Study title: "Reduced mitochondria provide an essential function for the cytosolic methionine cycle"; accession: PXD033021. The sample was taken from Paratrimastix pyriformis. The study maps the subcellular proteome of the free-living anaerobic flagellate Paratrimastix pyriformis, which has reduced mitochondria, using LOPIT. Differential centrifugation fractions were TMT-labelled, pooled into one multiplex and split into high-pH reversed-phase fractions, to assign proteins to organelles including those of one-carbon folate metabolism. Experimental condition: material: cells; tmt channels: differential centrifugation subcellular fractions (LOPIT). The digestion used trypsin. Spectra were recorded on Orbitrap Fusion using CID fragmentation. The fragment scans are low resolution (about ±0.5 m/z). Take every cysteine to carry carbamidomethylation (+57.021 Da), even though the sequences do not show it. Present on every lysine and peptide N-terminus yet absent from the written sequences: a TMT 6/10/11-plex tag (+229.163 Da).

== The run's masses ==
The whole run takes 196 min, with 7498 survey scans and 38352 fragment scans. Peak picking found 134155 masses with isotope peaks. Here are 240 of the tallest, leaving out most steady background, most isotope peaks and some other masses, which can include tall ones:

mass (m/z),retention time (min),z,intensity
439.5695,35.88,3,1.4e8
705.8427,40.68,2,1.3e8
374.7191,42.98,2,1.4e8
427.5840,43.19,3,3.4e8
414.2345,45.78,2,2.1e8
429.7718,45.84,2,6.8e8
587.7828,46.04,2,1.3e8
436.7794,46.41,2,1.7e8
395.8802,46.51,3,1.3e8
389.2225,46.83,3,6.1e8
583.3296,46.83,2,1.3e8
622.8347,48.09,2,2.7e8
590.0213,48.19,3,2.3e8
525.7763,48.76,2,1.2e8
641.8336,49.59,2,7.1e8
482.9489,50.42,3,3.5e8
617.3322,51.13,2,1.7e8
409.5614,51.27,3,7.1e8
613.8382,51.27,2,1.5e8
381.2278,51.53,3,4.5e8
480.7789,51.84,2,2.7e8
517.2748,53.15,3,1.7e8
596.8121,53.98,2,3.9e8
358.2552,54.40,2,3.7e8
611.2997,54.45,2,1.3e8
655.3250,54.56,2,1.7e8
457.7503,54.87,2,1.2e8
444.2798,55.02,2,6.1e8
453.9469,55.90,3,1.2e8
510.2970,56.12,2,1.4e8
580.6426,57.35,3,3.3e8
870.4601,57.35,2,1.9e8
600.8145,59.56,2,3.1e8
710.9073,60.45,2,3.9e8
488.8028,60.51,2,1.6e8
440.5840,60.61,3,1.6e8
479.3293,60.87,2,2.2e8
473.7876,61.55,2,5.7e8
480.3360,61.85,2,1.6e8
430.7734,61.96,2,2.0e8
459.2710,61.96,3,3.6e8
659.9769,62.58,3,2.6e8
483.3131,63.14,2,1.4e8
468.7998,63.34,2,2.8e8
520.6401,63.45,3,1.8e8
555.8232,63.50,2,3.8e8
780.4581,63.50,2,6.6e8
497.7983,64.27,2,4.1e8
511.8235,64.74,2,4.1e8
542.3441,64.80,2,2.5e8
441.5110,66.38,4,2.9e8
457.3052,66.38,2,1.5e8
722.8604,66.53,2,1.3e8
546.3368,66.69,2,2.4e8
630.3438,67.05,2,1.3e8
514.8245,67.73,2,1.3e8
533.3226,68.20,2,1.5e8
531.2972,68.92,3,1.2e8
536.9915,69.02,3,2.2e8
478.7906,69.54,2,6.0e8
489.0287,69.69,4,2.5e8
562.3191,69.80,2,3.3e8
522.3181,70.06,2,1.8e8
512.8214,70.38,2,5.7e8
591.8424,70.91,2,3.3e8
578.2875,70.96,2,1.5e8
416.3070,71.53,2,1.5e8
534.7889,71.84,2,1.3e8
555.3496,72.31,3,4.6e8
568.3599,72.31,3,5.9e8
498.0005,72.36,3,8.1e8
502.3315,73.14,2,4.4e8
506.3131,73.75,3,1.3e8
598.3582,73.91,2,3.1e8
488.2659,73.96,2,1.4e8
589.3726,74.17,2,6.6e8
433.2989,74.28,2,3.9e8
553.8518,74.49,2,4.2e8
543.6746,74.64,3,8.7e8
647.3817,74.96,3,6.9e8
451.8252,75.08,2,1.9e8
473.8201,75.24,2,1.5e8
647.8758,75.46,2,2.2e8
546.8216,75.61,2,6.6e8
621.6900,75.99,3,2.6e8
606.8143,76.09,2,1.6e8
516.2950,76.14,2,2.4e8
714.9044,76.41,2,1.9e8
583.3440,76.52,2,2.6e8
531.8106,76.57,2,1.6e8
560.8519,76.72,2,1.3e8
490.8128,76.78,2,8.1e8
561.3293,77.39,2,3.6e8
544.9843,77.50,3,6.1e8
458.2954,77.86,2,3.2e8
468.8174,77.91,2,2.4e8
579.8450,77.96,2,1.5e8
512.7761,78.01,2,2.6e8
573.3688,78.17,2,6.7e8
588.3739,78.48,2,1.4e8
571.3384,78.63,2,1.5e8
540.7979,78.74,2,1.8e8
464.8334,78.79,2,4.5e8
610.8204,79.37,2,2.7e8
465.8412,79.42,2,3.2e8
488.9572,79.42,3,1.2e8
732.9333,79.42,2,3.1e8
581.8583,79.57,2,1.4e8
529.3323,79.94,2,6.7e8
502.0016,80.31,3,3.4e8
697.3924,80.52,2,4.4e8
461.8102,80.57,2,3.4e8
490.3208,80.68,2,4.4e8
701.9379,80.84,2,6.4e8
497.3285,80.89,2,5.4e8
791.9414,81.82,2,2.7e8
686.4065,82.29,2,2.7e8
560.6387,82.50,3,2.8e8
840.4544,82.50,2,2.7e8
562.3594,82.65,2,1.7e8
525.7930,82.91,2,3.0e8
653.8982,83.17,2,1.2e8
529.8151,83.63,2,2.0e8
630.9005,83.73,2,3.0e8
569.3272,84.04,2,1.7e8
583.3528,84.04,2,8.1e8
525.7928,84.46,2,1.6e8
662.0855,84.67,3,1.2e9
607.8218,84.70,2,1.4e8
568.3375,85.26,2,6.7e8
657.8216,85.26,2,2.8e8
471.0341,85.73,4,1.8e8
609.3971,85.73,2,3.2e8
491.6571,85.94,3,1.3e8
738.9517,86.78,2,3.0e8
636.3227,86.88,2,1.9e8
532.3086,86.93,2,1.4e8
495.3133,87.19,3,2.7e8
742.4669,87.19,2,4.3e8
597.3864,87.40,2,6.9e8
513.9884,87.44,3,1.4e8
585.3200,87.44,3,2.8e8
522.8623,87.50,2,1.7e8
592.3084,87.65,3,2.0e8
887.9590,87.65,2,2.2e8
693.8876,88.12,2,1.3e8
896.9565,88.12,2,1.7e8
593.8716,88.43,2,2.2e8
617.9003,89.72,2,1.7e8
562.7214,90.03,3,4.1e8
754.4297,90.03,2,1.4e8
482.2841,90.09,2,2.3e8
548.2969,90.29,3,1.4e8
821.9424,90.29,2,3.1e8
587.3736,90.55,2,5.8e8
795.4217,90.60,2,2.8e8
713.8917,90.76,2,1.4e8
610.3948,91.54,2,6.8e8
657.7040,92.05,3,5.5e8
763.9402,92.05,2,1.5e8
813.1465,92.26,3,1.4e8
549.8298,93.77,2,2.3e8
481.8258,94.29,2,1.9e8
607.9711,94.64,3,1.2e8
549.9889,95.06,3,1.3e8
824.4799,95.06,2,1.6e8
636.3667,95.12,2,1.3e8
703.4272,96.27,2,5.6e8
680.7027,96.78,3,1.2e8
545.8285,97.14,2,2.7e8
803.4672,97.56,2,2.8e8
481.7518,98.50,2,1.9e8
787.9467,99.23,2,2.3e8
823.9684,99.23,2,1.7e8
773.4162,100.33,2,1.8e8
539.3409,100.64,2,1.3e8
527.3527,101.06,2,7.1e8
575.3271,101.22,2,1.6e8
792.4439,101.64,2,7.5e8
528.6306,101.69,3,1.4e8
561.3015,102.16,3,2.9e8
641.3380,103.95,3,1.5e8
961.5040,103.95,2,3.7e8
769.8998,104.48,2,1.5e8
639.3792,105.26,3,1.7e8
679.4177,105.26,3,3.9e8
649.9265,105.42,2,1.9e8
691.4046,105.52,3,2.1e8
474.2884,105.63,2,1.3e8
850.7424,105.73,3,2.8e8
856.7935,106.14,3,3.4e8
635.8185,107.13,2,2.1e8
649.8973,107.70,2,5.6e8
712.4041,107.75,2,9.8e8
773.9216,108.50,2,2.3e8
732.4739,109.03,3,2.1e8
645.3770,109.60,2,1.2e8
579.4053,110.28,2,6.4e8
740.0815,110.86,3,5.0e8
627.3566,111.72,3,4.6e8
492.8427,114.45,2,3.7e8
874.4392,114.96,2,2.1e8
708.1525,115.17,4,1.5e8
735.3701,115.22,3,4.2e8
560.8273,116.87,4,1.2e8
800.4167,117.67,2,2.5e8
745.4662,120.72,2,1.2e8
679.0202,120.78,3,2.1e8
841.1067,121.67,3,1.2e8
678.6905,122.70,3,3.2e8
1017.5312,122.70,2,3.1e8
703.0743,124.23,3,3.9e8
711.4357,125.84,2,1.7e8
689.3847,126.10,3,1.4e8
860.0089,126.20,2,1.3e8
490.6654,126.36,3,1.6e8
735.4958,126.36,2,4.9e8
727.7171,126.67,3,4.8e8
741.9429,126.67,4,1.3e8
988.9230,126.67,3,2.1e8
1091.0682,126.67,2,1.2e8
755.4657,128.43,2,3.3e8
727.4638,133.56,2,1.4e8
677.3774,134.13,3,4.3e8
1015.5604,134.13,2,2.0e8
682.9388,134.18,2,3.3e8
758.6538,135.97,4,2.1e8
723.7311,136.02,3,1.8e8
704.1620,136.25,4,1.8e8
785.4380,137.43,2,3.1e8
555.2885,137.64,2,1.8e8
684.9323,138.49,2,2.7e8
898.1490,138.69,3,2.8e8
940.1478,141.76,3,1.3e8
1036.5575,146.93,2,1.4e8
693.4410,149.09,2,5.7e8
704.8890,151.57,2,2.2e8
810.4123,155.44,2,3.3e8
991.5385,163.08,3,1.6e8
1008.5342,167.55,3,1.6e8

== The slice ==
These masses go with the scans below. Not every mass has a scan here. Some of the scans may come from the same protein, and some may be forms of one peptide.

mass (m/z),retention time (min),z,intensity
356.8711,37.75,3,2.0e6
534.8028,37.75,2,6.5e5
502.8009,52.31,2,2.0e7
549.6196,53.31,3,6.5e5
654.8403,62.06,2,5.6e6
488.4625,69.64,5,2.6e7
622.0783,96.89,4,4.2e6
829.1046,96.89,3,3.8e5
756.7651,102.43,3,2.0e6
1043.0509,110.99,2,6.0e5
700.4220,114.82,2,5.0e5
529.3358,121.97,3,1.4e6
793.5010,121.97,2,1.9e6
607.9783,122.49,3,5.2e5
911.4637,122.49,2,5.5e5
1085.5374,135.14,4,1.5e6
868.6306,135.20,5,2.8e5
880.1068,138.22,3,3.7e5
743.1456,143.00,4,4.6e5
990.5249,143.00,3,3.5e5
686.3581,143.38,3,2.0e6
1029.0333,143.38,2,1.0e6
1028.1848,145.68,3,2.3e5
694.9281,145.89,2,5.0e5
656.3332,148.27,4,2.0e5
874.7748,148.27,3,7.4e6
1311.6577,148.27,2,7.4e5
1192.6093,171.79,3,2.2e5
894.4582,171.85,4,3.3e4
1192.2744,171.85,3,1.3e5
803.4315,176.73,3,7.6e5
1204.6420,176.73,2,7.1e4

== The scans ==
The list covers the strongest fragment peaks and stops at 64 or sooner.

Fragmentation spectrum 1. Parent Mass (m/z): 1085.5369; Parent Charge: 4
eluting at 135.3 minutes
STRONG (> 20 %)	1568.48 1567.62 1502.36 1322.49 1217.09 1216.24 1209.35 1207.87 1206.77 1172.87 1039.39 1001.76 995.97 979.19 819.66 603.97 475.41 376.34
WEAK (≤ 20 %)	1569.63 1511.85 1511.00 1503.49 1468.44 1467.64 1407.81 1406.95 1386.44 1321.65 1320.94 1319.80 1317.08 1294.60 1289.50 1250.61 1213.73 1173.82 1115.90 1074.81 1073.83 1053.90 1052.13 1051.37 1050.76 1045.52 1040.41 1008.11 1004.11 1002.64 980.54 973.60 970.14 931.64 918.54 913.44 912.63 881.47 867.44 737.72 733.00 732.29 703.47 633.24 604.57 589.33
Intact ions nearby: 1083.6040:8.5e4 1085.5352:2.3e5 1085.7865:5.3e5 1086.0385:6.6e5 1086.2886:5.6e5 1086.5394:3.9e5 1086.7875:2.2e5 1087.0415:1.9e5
Marked peaks: {"376.34": "y(1)", "475.41": "y(2)", "589.33": "b(9)++", "603.97": "y(8)++", "703.47": "y(4)", "819.66": "b(13)++", "912.63": "b(14)++", "980.54": "y(6)", "1051.37": "b(16)++", "1115.90": "b(17)++", "1172.87": "b(18)++", "1206.77": "y(8)", "1207.87": "y(8) 13C", "1216.24": "b(19)++", "1319.80": "y(9)", "1406.95": "y(10)", "1407.81": "y(10) 13C", "1467.64": "b(23)++", "1511.00": "b(24)++", "1567.62": "b(25)++"}
Candidate sequences: {"VYADANTGRPEAYWNYENSPIEYSLPENYEVVK": "firm"}
From: non-specific serine/threonine protein kinase (PAPYR_4333, A0ABQ8UPF8)

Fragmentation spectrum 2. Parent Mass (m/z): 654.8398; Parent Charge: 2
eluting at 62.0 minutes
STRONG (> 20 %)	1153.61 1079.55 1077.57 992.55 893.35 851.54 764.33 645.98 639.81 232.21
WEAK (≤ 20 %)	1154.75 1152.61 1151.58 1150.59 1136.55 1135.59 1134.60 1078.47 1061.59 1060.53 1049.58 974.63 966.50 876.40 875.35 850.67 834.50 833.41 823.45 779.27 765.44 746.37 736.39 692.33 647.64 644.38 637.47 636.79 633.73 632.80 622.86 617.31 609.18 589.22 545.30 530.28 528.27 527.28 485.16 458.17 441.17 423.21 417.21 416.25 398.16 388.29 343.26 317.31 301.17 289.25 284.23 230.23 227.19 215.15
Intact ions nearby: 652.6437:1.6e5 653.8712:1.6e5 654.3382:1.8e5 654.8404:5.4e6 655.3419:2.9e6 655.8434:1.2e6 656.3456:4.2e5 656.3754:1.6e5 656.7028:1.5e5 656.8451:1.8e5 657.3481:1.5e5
Marked peaks: {"215.15": "y(2)-NH3", "232.21": "y(2)", "289.25": "a(1)", "317.31": "b(1)", "343.26": "y(3)-H2O", "388.29": "a(2)", "398.16": "b(2)-H2O", "416.25": "b(2)", "417.21": "b(2) 13C", "441.17": "y(4)-NH3", "458.17": "y(4)", "527.28": "y(5)-H2O", "528.27": "y(5)-NH3", "530.28": "b(3)", "545.30": "y(5)", "589.22": "a(4)", "617.31": "b(4)", "645.98": "p-H2O++", "692.33": "y(6)", "736.39": "a(5)", "746.37": "b(5)-H2O", "764.33": "b(5)", "765.44": "b(5) 13C", "779.27": "y(7)", "823.45": "a(6)", "833.41": "b(6)-H2O", "851.54": "b(6)", "875.35": "y(8)-H2O", "876.40": "y(8)-NH3", "893.35": "y(8)", "992.55": "y(9)", "1049.58": "a(8)", "1060.53": "b(8)-NH3", "1077.57": "b(8)", "1078.47": "b(8) 13C", "1134.60": "b(9)", "1135.59": "b(9) 13C"}
Candidate sequences: {"SVNSFSPEGR": "firm"}
From: Proteasome subunit alpha type (PAPYR_3593, A0ABQ8US79)

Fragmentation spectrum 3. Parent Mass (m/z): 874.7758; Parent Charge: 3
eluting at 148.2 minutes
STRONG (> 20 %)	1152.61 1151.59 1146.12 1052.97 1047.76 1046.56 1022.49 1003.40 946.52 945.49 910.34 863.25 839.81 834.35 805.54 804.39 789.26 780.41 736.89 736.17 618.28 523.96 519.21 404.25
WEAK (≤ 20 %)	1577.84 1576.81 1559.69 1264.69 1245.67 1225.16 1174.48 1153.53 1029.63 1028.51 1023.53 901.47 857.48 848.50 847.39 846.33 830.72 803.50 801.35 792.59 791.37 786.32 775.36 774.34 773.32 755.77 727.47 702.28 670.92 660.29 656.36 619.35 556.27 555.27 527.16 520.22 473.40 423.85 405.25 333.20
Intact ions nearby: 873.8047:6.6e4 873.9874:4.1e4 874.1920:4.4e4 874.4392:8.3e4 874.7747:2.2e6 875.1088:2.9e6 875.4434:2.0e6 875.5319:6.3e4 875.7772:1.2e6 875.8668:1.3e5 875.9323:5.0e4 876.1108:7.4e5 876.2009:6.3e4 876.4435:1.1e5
Marked peaks: {"333.20": "y(3)", "404.25": "y(4)", "405.25": "y(4) 13C", "423.85": "b(6)++", "473.40": "b(7)++", "519.21": "y(5)", "520.22": "y(5) 13C", "523.96": "b(8)++", "618.28": "y(6)", "619.35": "y(6) 13C", "660.29": "b(4)", "670.92": "b(11)-H2O++", "727.47": "b(12)-H2O++", "736.89": "b(12)++", "775.36": "b(5)", "786.32": "y(7)-H2O", "789.26": "y(14)++", "801.35": "b(13)++", "804.39": "y(7)", "805.54": "y(7) 13C", "839.81": "y(15)++", "846.33": "b(6)", "847.39": "b(6) 13C", "857.48": "y(8)-H2O", "910.34": "b(15)++", "945.49": "b(7)", "946.52": "b(7) 13C", "1003.40": "b(16)++", "1022.49": "y(9)", "1023.53": "y(9) 13C", "1028.51": "b(8)-H2O", "1029.63": "b(8)-H2O 13C", "1046.56": "b(8) or y(19)++", "1052.97": "b(17)++", "1151.59": "y(10)", "1152.61": "y(10) 13C", "1174.48": "b(20)++", "1264.69": "y(11)", "1559.69": "y(14)-NH3", "1576.81": "y(14)"}
Candidate sequences: {"AVMEDAVTPTNIEFAWVDAGTR": "firm"}
From: Proteasome subunit alpha type (PAPYR_3593, A0ABQ8US79)

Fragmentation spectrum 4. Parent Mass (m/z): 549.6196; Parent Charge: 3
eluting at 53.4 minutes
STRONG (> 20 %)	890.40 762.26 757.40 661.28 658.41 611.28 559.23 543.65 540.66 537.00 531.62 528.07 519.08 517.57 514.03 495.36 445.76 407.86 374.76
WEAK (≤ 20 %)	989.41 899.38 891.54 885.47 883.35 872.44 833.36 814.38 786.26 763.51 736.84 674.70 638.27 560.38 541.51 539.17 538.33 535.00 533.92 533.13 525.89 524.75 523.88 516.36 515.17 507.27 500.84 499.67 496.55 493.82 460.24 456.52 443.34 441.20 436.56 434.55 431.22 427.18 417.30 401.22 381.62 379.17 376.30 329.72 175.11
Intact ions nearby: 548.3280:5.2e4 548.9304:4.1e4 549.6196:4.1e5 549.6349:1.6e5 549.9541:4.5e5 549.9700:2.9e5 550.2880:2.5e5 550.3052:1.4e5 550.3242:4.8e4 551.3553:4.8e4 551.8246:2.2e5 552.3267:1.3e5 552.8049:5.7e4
Marked peaks: {"175.11": "y(1)", "381.62": "y(6)++", "407.86": "b(6)++", "417.30": "y(7)++", "427.18": "y(3)", "431.22": "b(2)", "443.34": "b(7)++", "445.76": "y(8)++", "493.82": "b(8)++", "495.36": "y(9)++", "514.03": "y(4)", "515.17": "y(4) 13C", "543.65": "p-H2O+++", "559.23": "b(3)", "560.38": "b(3) 13C", "611.28": "b(10)++", "658.41": "b(4)", "661.28": "y(5)", "736.84": "b(12)++", "757.40": "b(5)", "762.26": "y(6)", "814.38": "b(6)", "833.36": "y(7)", "885.47": "b(7)", "890.40": "y(8)", "891.54": "y(8) 13C", "989.41": "y(9)"}
Candidate sequences: {"NSQVVGATFSHDR": "firm"}
From: Protein kinase domain-containing protein (PAPYR_478, A0ABQ8UTN7)

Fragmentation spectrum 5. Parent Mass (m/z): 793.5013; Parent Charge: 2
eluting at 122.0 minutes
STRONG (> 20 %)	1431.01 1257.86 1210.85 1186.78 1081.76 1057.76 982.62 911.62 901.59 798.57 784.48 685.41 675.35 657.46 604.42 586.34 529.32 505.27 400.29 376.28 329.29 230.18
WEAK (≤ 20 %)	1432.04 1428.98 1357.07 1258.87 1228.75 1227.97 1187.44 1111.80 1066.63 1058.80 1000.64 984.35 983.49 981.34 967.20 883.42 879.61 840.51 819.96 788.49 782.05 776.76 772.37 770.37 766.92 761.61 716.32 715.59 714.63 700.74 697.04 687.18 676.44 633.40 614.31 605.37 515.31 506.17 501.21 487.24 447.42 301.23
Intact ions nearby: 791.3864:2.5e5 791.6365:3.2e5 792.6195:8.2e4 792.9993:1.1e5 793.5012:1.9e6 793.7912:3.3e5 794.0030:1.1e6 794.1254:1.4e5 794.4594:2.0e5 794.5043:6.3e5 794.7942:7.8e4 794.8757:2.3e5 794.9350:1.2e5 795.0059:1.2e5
Marked peaks: {"301.23": "a(1)", "329.29": "b(1)", "376.28": "y(1)", "400.29": "b(2)", "487.24": "y(2)-H2O", "501.21": "a(3) or y(7)++", "505.27": "y(2)", "506.17": "y(2) 13C", "529.32": "b(3)", "586.34": "b(4)", "604.42": "y(3)", "605.37": "y(3) 13C", "657.46": "y(4)-H2O or a(5)", "675.35": "y(4)", "676.44": "y(4) 13C", "685.41": "b(5)", "784.48": "p-H2O++", "788.49": "y(5)", "798.57": "b(6)", "901.59": "y(6)", "911.62": "b(7)", "982.62": "b(8)", "983.49": "b(8) 13C", "1000.64": "y(7)", "1057.76": "y(8)", "1058.80": "y(8) 13C", "1081.76": "b(9)", "1186.78": "y(9)", "1210.85": "b(10)", "1257.86": "y(10)", "1258.87": "y(10) 13C"}
Candidate sequences: {"VAEGVLLAVEK": "firm"}
From: Proteasome subunit alpha type (PAPYR_3593, A0ABQ8US79)

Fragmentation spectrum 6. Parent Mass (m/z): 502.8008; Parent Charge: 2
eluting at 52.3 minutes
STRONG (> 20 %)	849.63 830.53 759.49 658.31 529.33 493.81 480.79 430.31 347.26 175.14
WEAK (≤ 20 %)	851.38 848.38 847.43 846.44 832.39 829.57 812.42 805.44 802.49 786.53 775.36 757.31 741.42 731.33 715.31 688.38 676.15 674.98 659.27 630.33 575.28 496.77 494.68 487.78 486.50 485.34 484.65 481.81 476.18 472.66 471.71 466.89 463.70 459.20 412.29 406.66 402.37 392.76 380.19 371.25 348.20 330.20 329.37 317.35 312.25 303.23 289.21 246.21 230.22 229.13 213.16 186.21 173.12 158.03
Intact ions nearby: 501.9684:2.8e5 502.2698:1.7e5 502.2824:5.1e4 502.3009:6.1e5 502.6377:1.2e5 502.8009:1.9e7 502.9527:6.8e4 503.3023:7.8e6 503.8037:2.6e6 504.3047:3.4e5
Marked peaks: {"158.03": "y(1)-NH3", "175.14": "y(1)", "229.13": "y(2)-NH3", "246.21": "y(2)", "289.21": "a(1)", "317.35": "b(1)", "330.20": "y(3)-NH3", "347.26": "y(3)", "402.37": "a(2)", "412.29": "b(2)-H2O", "430.31": "b(2)", "459.20": "y(4)-NH3", "476.18": "y(4)", "493.81": "p-H2O++", "529.33": "b(3)", "575.28": "y(5)", "658.31": "b(4)", "659.27": "b(4) 13C", "688.38": "y(6)", "741.42": "b(5)-H2O", "759.49": "b(5)", "802.49": "a(6)", "812.42": "b(6)-H2O", "830.53": "b(6)"}
Candidate sequences: {"SLVETAR": "firm"}
From: Proteasome subunit alpha type (PAPYR_3593, A0ABQ8US79)

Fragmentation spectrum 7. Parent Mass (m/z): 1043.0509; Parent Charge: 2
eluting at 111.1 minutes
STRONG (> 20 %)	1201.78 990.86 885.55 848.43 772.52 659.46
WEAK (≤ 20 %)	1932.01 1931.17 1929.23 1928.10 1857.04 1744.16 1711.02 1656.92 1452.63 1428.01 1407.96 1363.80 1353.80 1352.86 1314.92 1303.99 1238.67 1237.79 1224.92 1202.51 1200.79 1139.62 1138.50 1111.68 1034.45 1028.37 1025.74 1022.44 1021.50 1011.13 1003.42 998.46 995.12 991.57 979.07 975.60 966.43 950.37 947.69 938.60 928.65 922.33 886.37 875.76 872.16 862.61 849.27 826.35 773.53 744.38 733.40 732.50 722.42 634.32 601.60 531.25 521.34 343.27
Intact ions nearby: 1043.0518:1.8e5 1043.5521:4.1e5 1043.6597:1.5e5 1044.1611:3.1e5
Marked peaks: {"521.34": "b(3)", "634.32": "b(4)", "722.42": "y(4)", "733.40": "b(5)", "848.43": "b(6)", "849.27": "b(6) 13C", "922.33": "y(6)", "947.69": "b(7)", "1138.50": "y(8)", "1237.79": "y(9)", "1352.86": "y(10)", "1363.80": "b(11)"}
Candidate sequences: {"AGYLVDVSEAECVSK": "good"}
From: Protein kinase domain-containing protein (PAPYR_478, A0ABQ8UTN7)

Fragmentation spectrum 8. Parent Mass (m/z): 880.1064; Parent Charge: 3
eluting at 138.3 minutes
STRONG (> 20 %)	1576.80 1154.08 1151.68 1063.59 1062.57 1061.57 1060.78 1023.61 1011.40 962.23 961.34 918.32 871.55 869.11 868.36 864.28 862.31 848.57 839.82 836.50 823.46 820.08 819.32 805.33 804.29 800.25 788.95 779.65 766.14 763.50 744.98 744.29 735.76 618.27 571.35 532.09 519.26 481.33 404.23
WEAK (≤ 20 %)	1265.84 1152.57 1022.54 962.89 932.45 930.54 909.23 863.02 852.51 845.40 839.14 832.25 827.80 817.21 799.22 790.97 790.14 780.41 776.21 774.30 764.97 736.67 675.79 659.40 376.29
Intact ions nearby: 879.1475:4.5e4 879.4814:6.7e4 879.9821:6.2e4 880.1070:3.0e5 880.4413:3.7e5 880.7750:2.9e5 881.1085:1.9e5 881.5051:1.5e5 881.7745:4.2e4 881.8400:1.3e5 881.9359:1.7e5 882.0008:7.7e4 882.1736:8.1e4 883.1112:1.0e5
Against scan 3, the neutral mass is about 15.99 Da heavier. The peaks in common include that scan's y(4), y(6), y(7), y(9), y(10), y(14), y(14)++ and y(15)++. Shifted by that mass, divided by the ion's charge: that scan's b(6) to 862.31, b(7) to 961.34, b(15)++ to 918.32, b(16)++ to 1011.40, b(17)++ to 1060.78.
Marked peaks: {"404.23": "y(4)", "519.26": "y(5) or a(3)", "618.27": "y(6)", "744.29": "b(12)++", "788.95": "y(14)++", "804.29": "y(7)", "839.82": "y(15)++", "862.31": "b(6)", "918.32": "b(15)++", "961.34": "b(7)", "962.23": "b(7) 13C", "1011.40": "b(16)++", "1022.54": "y(9)", "1060.78": "b(17)++", "1062.57": "b(8)", "1063.59": "b(8) 13C", "1151.68": "y(10)", "1152.57": "y(10) 13C", "1576.80": "y(14)"}
Candidate sequences: {"AVM(ox)EDAVTPTNIEFAWVDAGTR": "good"}
From: Proteasome subunit alpha type (PAPYR_3593, A0ABQ8US79)

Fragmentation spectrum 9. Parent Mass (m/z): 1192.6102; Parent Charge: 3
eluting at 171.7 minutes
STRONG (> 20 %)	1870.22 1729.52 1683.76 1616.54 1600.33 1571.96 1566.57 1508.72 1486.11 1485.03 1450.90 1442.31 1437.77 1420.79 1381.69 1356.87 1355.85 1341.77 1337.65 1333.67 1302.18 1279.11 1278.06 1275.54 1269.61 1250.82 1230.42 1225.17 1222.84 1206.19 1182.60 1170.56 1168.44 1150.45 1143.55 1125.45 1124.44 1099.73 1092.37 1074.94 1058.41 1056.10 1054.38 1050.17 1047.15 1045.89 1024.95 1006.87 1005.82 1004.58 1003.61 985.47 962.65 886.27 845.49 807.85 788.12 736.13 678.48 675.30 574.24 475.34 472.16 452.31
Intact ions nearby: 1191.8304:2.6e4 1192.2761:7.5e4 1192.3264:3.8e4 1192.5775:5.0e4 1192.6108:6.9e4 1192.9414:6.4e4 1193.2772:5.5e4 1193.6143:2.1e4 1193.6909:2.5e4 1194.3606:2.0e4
Marked peaks: {"472.16": "b(2)", "574.24": "y(5)", "675.30": "y(6)", "678.48": "b(10)++", "845.49": "y(8)", "985.47": "y(10)-H2O", "1003.61": "y(10)", "1045.89": "y(20)++", "1150.45": "b(19)++", "1333.67": "y(13)", "1337.65": "b(10)-H2O", "1355.85": "b(10)", "1356.87": "b(23)-H2O++", "1420.79": "y(14)", "1450.90": "b(25)++", "1485.03": "b(11)", "1486.11": "b(11) 13C"}
Candidate sequences: {"EIVVEDCPALEWLNLSGSGSWGTGITQTAVR isolated at M+1": "good"}
From: F-box domain-containing protein (PAPYR_993, A0ABQ8UTB3)

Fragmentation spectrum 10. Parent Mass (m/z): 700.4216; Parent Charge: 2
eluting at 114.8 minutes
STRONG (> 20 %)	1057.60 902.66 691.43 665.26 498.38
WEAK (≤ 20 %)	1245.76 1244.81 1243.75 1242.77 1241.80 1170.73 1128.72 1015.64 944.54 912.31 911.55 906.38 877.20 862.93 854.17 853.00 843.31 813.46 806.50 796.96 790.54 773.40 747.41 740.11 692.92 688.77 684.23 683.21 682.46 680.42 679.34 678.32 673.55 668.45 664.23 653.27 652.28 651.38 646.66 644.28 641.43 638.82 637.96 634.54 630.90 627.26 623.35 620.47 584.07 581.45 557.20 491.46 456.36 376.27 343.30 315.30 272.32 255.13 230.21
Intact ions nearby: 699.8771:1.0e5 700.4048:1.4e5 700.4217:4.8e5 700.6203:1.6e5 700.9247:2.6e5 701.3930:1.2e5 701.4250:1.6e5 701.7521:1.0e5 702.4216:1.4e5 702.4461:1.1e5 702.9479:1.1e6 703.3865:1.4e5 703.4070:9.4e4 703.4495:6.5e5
Marked peaks: {"255.13": "y(2)-NH3", "272.32": "y(2)", "315.30": "a(1)", "343.30": "b(1)", "456.36": "b(2)", "498.38": "y(4)", "691.43": "p-H2O++", "773.40": "b(5)", "902.66": "b(6)", "944.54": "y(8)", "1015.64": "b(7)", "1057.60": "y(9)", "1128.72": "b(8)"}
Candidate sequences: {"LLTSEELLPR": "firm"}
From: Protein kinase domain-containing protein (PAPYR_478, A0ABQ8UTN7)

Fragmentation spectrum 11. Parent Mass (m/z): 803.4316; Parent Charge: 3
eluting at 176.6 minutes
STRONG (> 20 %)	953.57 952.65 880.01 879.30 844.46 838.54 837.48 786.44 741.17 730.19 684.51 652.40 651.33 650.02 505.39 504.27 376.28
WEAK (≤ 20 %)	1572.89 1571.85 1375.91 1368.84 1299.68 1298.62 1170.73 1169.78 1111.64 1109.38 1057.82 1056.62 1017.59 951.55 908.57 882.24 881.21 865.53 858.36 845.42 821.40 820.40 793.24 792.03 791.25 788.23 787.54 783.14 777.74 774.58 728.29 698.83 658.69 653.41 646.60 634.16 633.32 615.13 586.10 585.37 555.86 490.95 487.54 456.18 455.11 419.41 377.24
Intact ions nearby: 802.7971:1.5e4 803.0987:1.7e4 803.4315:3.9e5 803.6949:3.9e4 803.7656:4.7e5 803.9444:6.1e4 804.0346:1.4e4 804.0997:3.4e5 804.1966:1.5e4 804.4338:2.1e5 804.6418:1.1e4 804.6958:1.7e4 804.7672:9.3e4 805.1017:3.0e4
Marked peaks: {"376.28": "y(1)", "377.24": "y(1) 13C", "419.41": "y(4)++", "504.27": "y(2)", "505.39": "y(2) 13C", "555.86": "y(6)++", "585.37": "b(8)++", "633.32": "y(3)-H2O", "650.02": "b(9)++", "651.33": "y(3)", "652.40": "y(3) 13C", "684.51": "b(4)", "730.19": "b(10)++", "783.14": "y(10)++", "786.44": "b(11)++", "820.40": "y(4)-NH3", "837.48": "y(4)", "838.54": "y(4) 13C", "844.46": "b(5)", "845.42": "b(5) 13C", "879.30": "b(12)++", "1056.62": "b(7)", "1169.78": "b(8)", "1298.62": "b(9)", "1299.68": "b(9) 13C", "1571.85": "b(11)", "1572.89": "b(11) 13C"}
Candidate sequences: {"LLDLCPDLECLWFQK": "firm"}
From: F-box domain-containing protein (PAPYR_993, A0ABQ8UTB3)

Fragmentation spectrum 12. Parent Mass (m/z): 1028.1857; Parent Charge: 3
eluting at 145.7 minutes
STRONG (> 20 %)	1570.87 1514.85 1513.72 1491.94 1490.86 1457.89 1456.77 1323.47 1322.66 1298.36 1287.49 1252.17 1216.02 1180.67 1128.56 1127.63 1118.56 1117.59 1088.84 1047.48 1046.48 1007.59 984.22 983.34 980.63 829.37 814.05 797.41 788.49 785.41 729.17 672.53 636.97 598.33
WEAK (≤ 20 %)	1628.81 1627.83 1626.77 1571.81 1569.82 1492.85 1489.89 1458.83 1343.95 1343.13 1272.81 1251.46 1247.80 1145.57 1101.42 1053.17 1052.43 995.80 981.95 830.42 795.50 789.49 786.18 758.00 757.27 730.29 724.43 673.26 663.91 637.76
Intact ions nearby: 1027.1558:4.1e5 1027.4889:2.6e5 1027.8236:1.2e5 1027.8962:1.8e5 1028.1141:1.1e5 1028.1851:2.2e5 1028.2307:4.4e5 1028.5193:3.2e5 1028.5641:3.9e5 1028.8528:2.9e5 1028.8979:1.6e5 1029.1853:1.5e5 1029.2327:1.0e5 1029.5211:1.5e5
Marked peaks: {"636.97": "b(9)++", "672.53": "b(10)++", "729.17": "y(13)++ or b(11)++", "757.27": "y(14)++", "785.41": "b(12)++", "814.05": "y(15)++ or b(13)++", "829.37": "y(7)", "830.42": "y(7) 13C", "1046.48": "y(9)", "1117.59": "y(10)", "1118.56": "y(10) 13C", "1127.63": "b(19)++", "1456.77": "y(13) or b(11)", "1513.72": "y(14)", "1514.85": "y(14) 13C", "1569.82": "b(12)", "1626.77": "y(15) or b(13)"}
Candidate sequences: {"HMNLTETTDALLGPLEAGCPELSDLR": "good"}
From: F-box domain-containing protein (PAPYR_993, A0ABQ8UTB3)

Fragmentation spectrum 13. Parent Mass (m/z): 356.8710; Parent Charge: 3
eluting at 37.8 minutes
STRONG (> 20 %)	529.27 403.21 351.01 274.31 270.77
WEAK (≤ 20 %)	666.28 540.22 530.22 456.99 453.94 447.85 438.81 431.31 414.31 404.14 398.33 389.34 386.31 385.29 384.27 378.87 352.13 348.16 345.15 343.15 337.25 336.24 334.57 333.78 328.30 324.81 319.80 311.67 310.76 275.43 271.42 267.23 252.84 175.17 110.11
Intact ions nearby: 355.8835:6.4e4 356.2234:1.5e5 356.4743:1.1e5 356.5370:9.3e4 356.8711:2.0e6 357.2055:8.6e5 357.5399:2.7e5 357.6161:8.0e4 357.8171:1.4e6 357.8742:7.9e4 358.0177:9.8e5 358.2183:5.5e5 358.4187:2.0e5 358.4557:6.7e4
Marked peaks: {"110.11": "imm. H", "175.17": "y(1)", "270.77": "y(4)++", "274.31": "y(2)", "324.81": "b(4)-H2O++", "328.30": "y(5)++", "333.78": "b(4)++", "343.15": "b(1)", "351.01": "p-H2O+++", "385.29": "y(3)-H2O", "398.33": "b(5)++", "403.21": "y(3)", "404.14": "y(3) 13C", "414.31": "b(2)", "447.85": "b(6)++", "529.27": "b(3)", "530.22": "b(3) 13C", "540.22": "y(4)"}
Candidate sequences: {"LADHEVR": "firm"}
From: non-specific serine/threonine protein kinase (PAPYR_4333, A0ABQ8UPF8)

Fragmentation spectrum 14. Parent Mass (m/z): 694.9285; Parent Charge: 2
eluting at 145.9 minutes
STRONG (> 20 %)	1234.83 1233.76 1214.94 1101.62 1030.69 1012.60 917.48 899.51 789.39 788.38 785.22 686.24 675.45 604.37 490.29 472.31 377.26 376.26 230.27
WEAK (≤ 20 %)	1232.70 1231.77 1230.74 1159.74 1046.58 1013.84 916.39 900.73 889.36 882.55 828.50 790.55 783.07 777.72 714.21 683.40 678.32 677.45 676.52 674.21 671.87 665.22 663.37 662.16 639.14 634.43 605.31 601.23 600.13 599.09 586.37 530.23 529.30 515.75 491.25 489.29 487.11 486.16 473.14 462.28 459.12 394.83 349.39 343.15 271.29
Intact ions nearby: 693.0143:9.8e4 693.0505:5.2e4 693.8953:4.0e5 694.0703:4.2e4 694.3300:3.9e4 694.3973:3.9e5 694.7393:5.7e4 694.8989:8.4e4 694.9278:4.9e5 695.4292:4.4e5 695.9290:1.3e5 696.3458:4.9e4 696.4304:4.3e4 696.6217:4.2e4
Marked peaks: {"271.29": "y(2)-NH3", "377.26": "b(1)", "462.28": "a(2)", "472.31": "y(4)", "473.14": "y(4) 13C", "490.29": "b(2)", "491.25": "b(2) 13C", "586.37": "b(3)-H2O", "604.37": "b(3)", "605.31": "b(3) 13C", "675.45": "b(4)", "676.52": "b(4) 13C", "686.24": "p-H2O++", "788.38": "b(5)", "899.51": "y(8)", "917.48": "b(6)", "1012.60": "y(9)", "1030.69": "b(7)", "1101.62": "b(8)"}
Candidate sequences: {"FLNALELAIR": "firm"}
From: Cytoplasmic dynein 2 heavy chain 1 (PAPYR_7166, A0ABQ8UF30)

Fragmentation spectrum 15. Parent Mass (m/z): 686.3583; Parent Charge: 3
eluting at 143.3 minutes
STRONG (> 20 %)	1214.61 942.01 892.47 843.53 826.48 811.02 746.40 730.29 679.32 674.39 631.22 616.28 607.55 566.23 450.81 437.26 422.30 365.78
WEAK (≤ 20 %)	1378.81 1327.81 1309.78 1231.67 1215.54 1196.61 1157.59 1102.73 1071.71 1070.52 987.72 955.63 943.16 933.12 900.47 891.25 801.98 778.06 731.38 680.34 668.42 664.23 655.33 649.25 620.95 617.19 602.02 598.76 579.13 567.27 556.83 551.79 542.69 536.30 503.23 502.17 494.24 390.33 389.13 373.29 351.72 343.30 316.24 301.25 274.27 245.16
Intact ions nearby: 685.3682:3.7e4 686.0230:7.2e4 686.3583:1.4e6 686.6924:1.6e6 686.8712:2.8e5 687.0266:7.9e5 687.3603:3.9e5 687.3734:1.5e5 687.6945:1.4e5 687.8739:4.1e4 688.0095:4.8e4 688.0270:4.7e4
Marked peaks: {"274.27": "y(2)", "343.30": "b(1)", "365.78": "b(4)++", "422.30": "b(5)++", "437.26": "y(3)", "450.81": "b(6)++", "494.24": "b(7)++", "551.79": "b(8)++", "566.23": "y(4)", "567.27": "y(4) 13C", "598.76": "y(10)-H2O++", "607.55": "b(9)-H2O++ or y(10)++", "616.28": "b(9)++", "631.22": "b(3)", "655.33": "y(11)-H2O++", "664.23": "y(11)++", "679.32": "y(5)", "680.34": "y(5) 13C", "730.29": "b(4)", "731.38": "b(4) 13C", "746.40": "b(11)++", "778.06": "y(13)++", "801.98": "b(12)-H2O++", "811.02": "b(12)++", "826.48": "y(6)", "843.53": "b(5)", "892.47": "b(13)++", "900.47": "b(6)", "933.12": "b(14)-H2O++", "942.01": "b(14)++", "955.63": "y(7)", "987.72": "b(7)", "1070.52": "y(8)", "1071.71": "y(8) 13C", "1102.73": "b(8)", "1157.59": "y(9)", "1196.61": "y(10)-H2O", "1214.61": "y(10)", "1215.54": "y(10) 13C", "1231.67": "b(9)", "1327.81": "y(11)", "1378.81": "b(10)"}
Candidate sequences: {"ICQVLGSDEFLEYVR": "firm"}
From: non-specific serine/threonine protein kinase (PAPYR_4333, A0ABQ8UPF8)

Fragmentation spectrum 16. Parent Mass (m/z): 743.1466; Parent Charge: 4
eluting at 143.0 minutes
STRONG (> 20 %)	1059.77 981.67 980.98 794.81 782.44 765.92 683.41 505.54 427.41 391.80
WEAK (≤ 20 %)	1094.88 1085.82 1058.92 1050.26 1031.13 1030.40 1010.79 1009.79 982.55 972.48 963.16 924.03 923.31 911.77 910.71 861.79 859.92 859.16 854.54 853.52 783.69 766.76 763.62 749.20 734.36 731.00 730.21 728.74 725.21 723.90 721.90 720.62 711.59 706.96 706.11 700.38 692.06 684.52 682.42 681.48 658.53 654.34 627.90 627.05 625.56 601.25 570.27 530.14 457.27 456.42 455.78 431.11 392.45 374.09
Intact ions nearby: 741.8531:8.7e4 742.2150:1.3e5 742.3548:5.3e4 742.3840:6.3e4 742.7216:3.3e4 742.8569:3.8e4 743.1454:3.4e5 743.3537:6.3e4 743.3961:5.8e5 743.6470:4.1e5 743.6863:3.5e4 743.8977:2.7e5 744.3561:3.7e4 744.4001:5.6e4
Marked peaks: {"391.80": "b(6)++", "427.41": "b(7)++", "570.27": "b(4)", "683.41": "b(5)", "684.52": "b(5) 13C", "692.06": "b(12)++", "720.62": "b(13)++", "730.21": "y(21)+++", "765.92": "y(14)++", "782.44": "b(6)", "794.81": "y(15)++", "853.52": "b(7)", "854.54": "b(7) 13C", "859.16": "y(16)++", "910.71": "b(8)", "911.77": "b(8) 13C", "980.98": "y(18)++", "1009.79": "b(9)", "1010.79": "b(9) 13C", "1030.40": "y(19)++", "1058.92": "y(20)++", "1094.88": "y(21)++"}
Candidate sequences: {"GVALLVAGVDEEGPALFHTDPSGAYVR": "firm"}
From: Proteasome subunit alpha type (PAPYR_3593, A0ABQ8US79)

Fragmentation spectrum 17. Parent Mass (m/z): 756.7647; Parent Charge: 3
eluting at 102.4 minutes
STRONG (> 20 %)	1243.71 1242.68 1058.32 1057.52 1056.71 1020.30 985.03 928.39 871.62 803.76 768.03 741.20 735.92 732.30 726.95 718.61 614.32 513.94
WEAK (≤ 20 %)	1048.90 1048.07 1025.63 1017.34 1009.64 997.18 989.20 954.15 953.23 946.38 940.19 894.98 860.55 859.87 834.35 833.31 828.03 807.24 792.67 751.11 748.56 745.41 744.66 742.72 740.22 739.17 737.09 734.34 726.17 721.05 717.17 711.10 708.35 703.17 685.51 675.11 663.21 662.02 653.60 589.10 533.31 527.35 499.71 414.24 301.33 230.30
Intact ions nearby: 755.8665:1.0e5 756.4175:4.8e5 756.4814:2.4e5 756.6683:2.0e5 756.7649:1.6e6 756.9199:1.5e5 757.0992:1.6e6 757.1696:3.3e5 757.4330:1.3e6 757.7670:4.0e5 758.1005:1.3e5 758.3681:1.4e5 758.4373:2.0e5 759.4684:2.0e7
Marked peaks: {"301.33": "b(1)", "414.24": "b(2)", "513.94": "b(8)++", "527.35": "b(3)", "533.31": "y(4)-NH3", "614.32": "b(4)", "662.02": "b(11)++", "685.51": "b(5)", "718.61": "b(12)++", "734.34": "y(6)", "751.11": "p-H2O+++", "768.03": "b(13)++", "792.67": "y(14)++", "803.76": "b(14)++", "828.03": "y(15)++", "833.31": "y(7)", "871.62": "y(16)++", "928.39": "y(17)++", "940.19": "b(16)++", "946.38": "y(8)", "985.03": "y(18)++", "997.18": "b(17)++", "1009.64": "b(8)-NH3", "1048.07": "b(18)++", "1242.68": "y(11)"}
Candidate sequences: {"ALLSAANRPQALVALCNTR": "firm"}
From: Protein kinase domain-containing protein (PAPYR_478, A0ABQ8UTN7)

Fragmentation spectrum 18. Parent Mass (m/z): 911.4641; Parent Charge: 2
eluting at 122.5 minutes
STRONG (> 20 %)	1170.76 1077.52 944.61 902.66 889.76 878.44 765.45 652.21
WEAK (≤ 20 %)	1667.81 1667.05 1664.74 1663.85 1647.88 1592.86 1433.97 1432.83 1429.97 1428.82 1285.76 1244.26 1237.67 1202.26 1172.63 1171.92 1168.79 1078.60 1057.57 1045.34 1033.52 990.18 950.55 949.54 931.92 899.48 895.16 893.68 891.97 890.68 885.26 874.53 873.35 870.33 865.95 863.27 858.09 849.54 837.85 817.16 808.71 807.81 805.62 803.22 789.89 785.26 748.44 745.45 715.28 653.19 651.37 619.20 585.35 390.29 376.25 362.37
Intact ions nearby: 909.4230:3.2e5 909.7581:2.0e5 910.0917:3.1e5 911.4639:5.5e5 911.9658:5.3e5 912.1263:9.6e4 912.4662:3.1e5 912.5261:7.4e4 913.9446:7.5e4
Marked peaks: {"362.37": "a(1)", "390.29": "b(1)", "585.35": "y(5)", "652.21": "b(3)", "653.19": "b(3) 13C", "745.45": "y(6)", "765.45": "b(4)", "873.35": "y(7)", "874.53": "y(7) 13C", "878.44": "b(5)", "902.66": "p-H2O++", "944.61": "y(8)", "949.54": "b(6)", "950.55": "b(6) 13C", "1057.57": "y(9)", "1077.52": "b(7)", "1078.60": "b(7) 13C", "1170.76": "y(10)", "1171.92": "y(10) 13C", "1237.67": "b(8)", "1285.76": "y(11)", "1432.83": "y(12)", "1433.97": "y(12) 13C", "1647.88": "b(12)"}
Candidate sequences: {"CFDLLAQCPALER": "firm"}
From: F-box domain-containing protein (PAPYR_993, A0ABQ8UTB3)

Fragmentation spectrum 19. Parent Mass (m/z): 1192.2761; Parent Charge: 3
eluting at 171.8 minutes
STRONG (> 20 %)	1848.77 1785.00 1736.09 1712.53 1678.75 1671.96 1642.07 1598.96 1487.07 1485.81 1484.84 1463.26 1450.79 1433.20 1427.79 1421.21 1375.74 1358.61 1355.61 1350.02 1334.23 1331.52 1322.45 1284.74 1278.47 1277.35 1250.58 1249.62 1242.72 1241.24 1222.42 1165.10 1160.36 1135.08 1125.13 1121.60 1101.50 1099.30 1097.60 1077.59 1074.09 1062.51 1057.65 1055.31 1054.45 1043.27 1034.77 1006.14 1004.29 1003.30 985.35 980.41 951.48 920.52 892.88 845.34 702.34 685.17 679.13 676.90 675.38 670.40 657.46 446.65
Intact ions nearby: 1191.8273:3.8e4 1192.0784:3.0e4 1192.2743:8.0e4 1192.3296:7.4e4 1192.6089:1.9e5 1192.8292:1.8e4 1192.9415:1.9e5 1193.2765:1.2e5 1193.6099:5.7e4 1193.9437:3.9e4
Marked peaks: {"446.65": "y(4)", "670.40": "b(4)", "675.38": "y(6)", "845.34": "y(8)", "1006.14": "b(15)++", "1121.60": "b(18)++", "1242.72": "b(9)", "1322.45": "y(25)-H2O++", "1331.52": "y(25)++", "1355.61": "b(10)", "1450.79": "b(25)++", "1484.84": "b(11)"}
Candidate sequences: {"EIVVEDCPALEWLNLSGSGSWGTGITQTAVR": "good"}
From: F-box domain-containing protein (PAPYR_993, A0ABQ8UTB3)

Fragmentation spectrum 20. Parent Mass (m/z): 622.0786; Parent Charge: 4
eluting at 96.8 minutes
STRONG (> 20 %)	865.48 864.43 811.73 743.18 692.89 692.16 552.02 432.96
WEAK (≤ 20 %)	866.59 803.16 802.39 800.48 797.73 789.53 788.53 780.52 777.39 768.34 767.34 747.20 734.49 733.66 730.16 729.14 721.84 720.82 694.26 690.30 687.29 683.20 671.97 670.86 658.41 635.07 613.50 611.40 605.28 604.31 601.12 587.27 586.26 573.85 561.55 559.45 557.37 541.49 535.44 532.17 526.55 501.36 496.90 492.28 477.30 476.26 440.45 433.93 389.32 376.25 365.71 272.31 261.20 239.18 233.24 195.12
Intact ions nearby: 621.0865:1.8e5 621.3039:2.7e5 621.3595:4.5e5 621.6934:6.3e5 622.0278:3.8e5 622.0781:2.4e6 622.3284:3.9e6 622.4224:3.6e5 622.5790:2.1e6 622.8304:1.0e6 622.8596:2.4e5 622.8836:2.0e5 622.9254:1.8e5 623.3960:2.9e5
Marked peaks: {"432.96": "y(7)++", "476.26": "y(4)", "477.30": "y(4) 13C", "501.36": "y(8)++", "541.49": "b(9)+++", "552.02": "y(9)++", "559.45": "a(1)", "561.55": "b(5)++", "604.31": "y(5)", "605.28": "y(5) 13C", "692.16": "b(7)++", "743.18": "b(8)++", "767.34": "y(6)", "768.34": "y(6) 13C", "811.73": "b(9)++", "864.43": "y(7)", "865.48": "y(7) 13C"}
Candidate sequences: {"KYELEFDTHPYQGFPR": "firm"}
From: non-specific serine/threonine protein kinase (PAPYR_4333, A0ABQ8UPF8)

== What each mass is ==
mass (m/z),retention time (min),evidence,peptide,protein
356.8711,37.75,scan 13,LADHEVR,non-specific serine/threonine protein kinase (A0ABQ8UPF8)
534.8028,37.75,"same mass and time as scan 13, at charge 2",LADHEVR,non-specific serine/threonine protein kinase (A0ABQ8UPF8)
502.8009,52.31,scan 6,SLVETAR,Proteasome subunit alpha type (A0ABQ8US79)
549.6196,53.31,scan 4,NSQVVGATFSHDR,Protein kinase domain-containing protein (A0ABQ8UTN7)
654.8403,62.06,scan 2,SVNSFSPEGR,Proteasome subunit alpha type (A0ABQ8US79)
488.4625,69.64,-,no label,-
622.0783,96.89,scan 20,KYELEFDTHPYQGFPR,non-specific serine/threonine protein kinase (A0ABQ8UPF8)
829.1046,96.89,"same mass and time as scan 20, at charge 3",KYELEFDTHPYQGFPR,non-specific serine/threonine protein kinase (A0ABQ8UPF8)
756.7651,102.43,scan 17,ALLSAANRPQALVALCNTR,Protein kinase domain-containing protein (A0ABQ8UTN7)
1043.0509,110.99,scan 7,AGYLVDVSEAECVSK,Protein kinase domain-containing protein (A0ABQ8UTN7)
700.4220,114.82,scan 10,LLTSEELLPR,Protein kinase domain-containing protein (A0ABQ8UTN7)
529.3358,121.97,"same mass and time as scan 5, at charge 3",VAEGVLLAVEK,Proteasome subunit alpha type (A0ABQ8US79)
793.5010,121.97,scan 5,VAEGVLLAVEK,Proteasome subunit alpha type (A0ABQ8US79)
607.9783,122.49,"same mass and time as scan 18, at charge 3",CFDLLAQCPALER,F-box domain-containing protein (A0ABQ8UTB3)
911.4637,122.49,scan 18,CFDLLAQCPALER,F-box domain-containing protein (A0ABQ8UTB3)
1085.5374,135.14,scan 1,VYADANTGRPEAYWNYENSPIEYSLPENYEVVK,non-specific serine/threonine protein kinase (A0ABQ8UPF8)
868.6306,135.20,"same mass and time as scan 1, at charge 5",VYADANTGRPEAYWNYENSPIEYSLPENYEVVK,non-specific serine/threonine protein kinase (A0ABQ8UPF8)
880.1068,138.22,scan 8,AVM(ox)EDAVTPTNIEFAWVDAGTR,Proteasome subunit alpha type (A0ABQ8US79)
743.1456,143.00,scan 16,GVALLVAGVDEEGPALFHTDPSGAYVR,Proteasome subunit alpha type (A0ABQ8US79)
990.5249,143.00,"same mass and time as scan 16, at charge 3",GVALLVAGVDEEGPALFHTDPSGAYVR,Proteasome subunit alpha type (A0ABQ8US79)
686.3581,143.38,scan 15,ICQVLGSDEFLEYVR,non-specific serine/threonine protein kinase (A0ABQ8UPF8)
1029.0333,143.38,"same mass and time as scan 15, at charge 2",ICQVLGSDEFLEYVR,non-specific serine/threonine protein kinase (A0ABQ8UPF8)
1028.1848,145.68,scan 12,HMNLTETTDALLGPLEAGCPELSDLR,F-box domain-containing protein (A0ABQ8UTB3)
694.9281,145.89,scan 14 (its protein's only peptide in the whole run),FLNALELAIR,Cytoplasmic dynein 2 heavy chain 1 (A0ABQ8UF30) (rests on one peptide)
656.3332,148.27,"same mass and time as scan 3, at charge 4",AVMEDAVTPTNIEFAWVDAGTR,Proteasome subunit alpha type (A0ABQ8US79)
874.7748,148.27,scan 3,AVMEDAVTPTNIEFAWVDAGTR,Proteasome subunit alpha type (A0ABQ8US79)
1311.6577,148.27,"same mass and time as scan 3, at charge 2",AVMEDAVTPTNIEFAWVDAGTR,Proteasome subunit alpha type (A0ABQ8US79)
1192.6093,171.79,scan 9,EIVVEDCPALEWLNLSGSGSWGTGITQTAVR isolated at M+1,F-box domain-containing protein (A0ABQ8UTB3)
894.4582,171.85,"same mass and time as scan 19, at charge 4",EIVVEDCPALEWLNLSGSGSWGTGITQTAVR,F-box domain-containing protein (A0ABQ8UTB3)
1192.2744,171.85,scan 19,EIVVEDCPALEWLNLSGSGSWGTGITQTAVR,F-box domain-containing protein (A0ABQ8UTB3)
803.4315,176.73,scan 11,LLDLCPDLECLWFQK,F-box domain-containing protein (A0ABQ8UTB3)
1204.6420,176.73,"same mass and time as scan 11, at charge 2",LLDLCPDLECLWFQK,F-box domain-containing protein (A0ABQ8UTB3)

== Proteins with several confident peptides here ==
- Scans 1, 13, 15 and 20: 4 peptides of non-specific serine/threonine protein kinase (PAPYR_4333, A0ABQ8UPF8). These scans cover residues 27-59, 145-151 and 262-292 of its 420 residues.
- Scans 2, 3, 5, 6, 8 and 16: 5 peptides of Proteasome subunit alpha type (PAPYR_3593, A0ABQ8US79). These scans cover residues 11-20, 42-52, 87-93, 135-161 and 201-222 of its 246 residues.
- Scans 4, 7, 10 and 17: 4 peptides of Protein kinase domain-containing protein (PAPYR_478, A0ABQ8UTN7). These scans cover residues 128-142, 183-201, 239-248 and 268-280 of its 509 residues.
- Scans 9, 11, 12, 18 and 19: 4 peptides of F-box domain-containing protein (PAPYR_993, A0ABQ8UTB3). These scans cover residues 705-717, 802-816, 894-924 and 1017-1042 of its 1094 residues.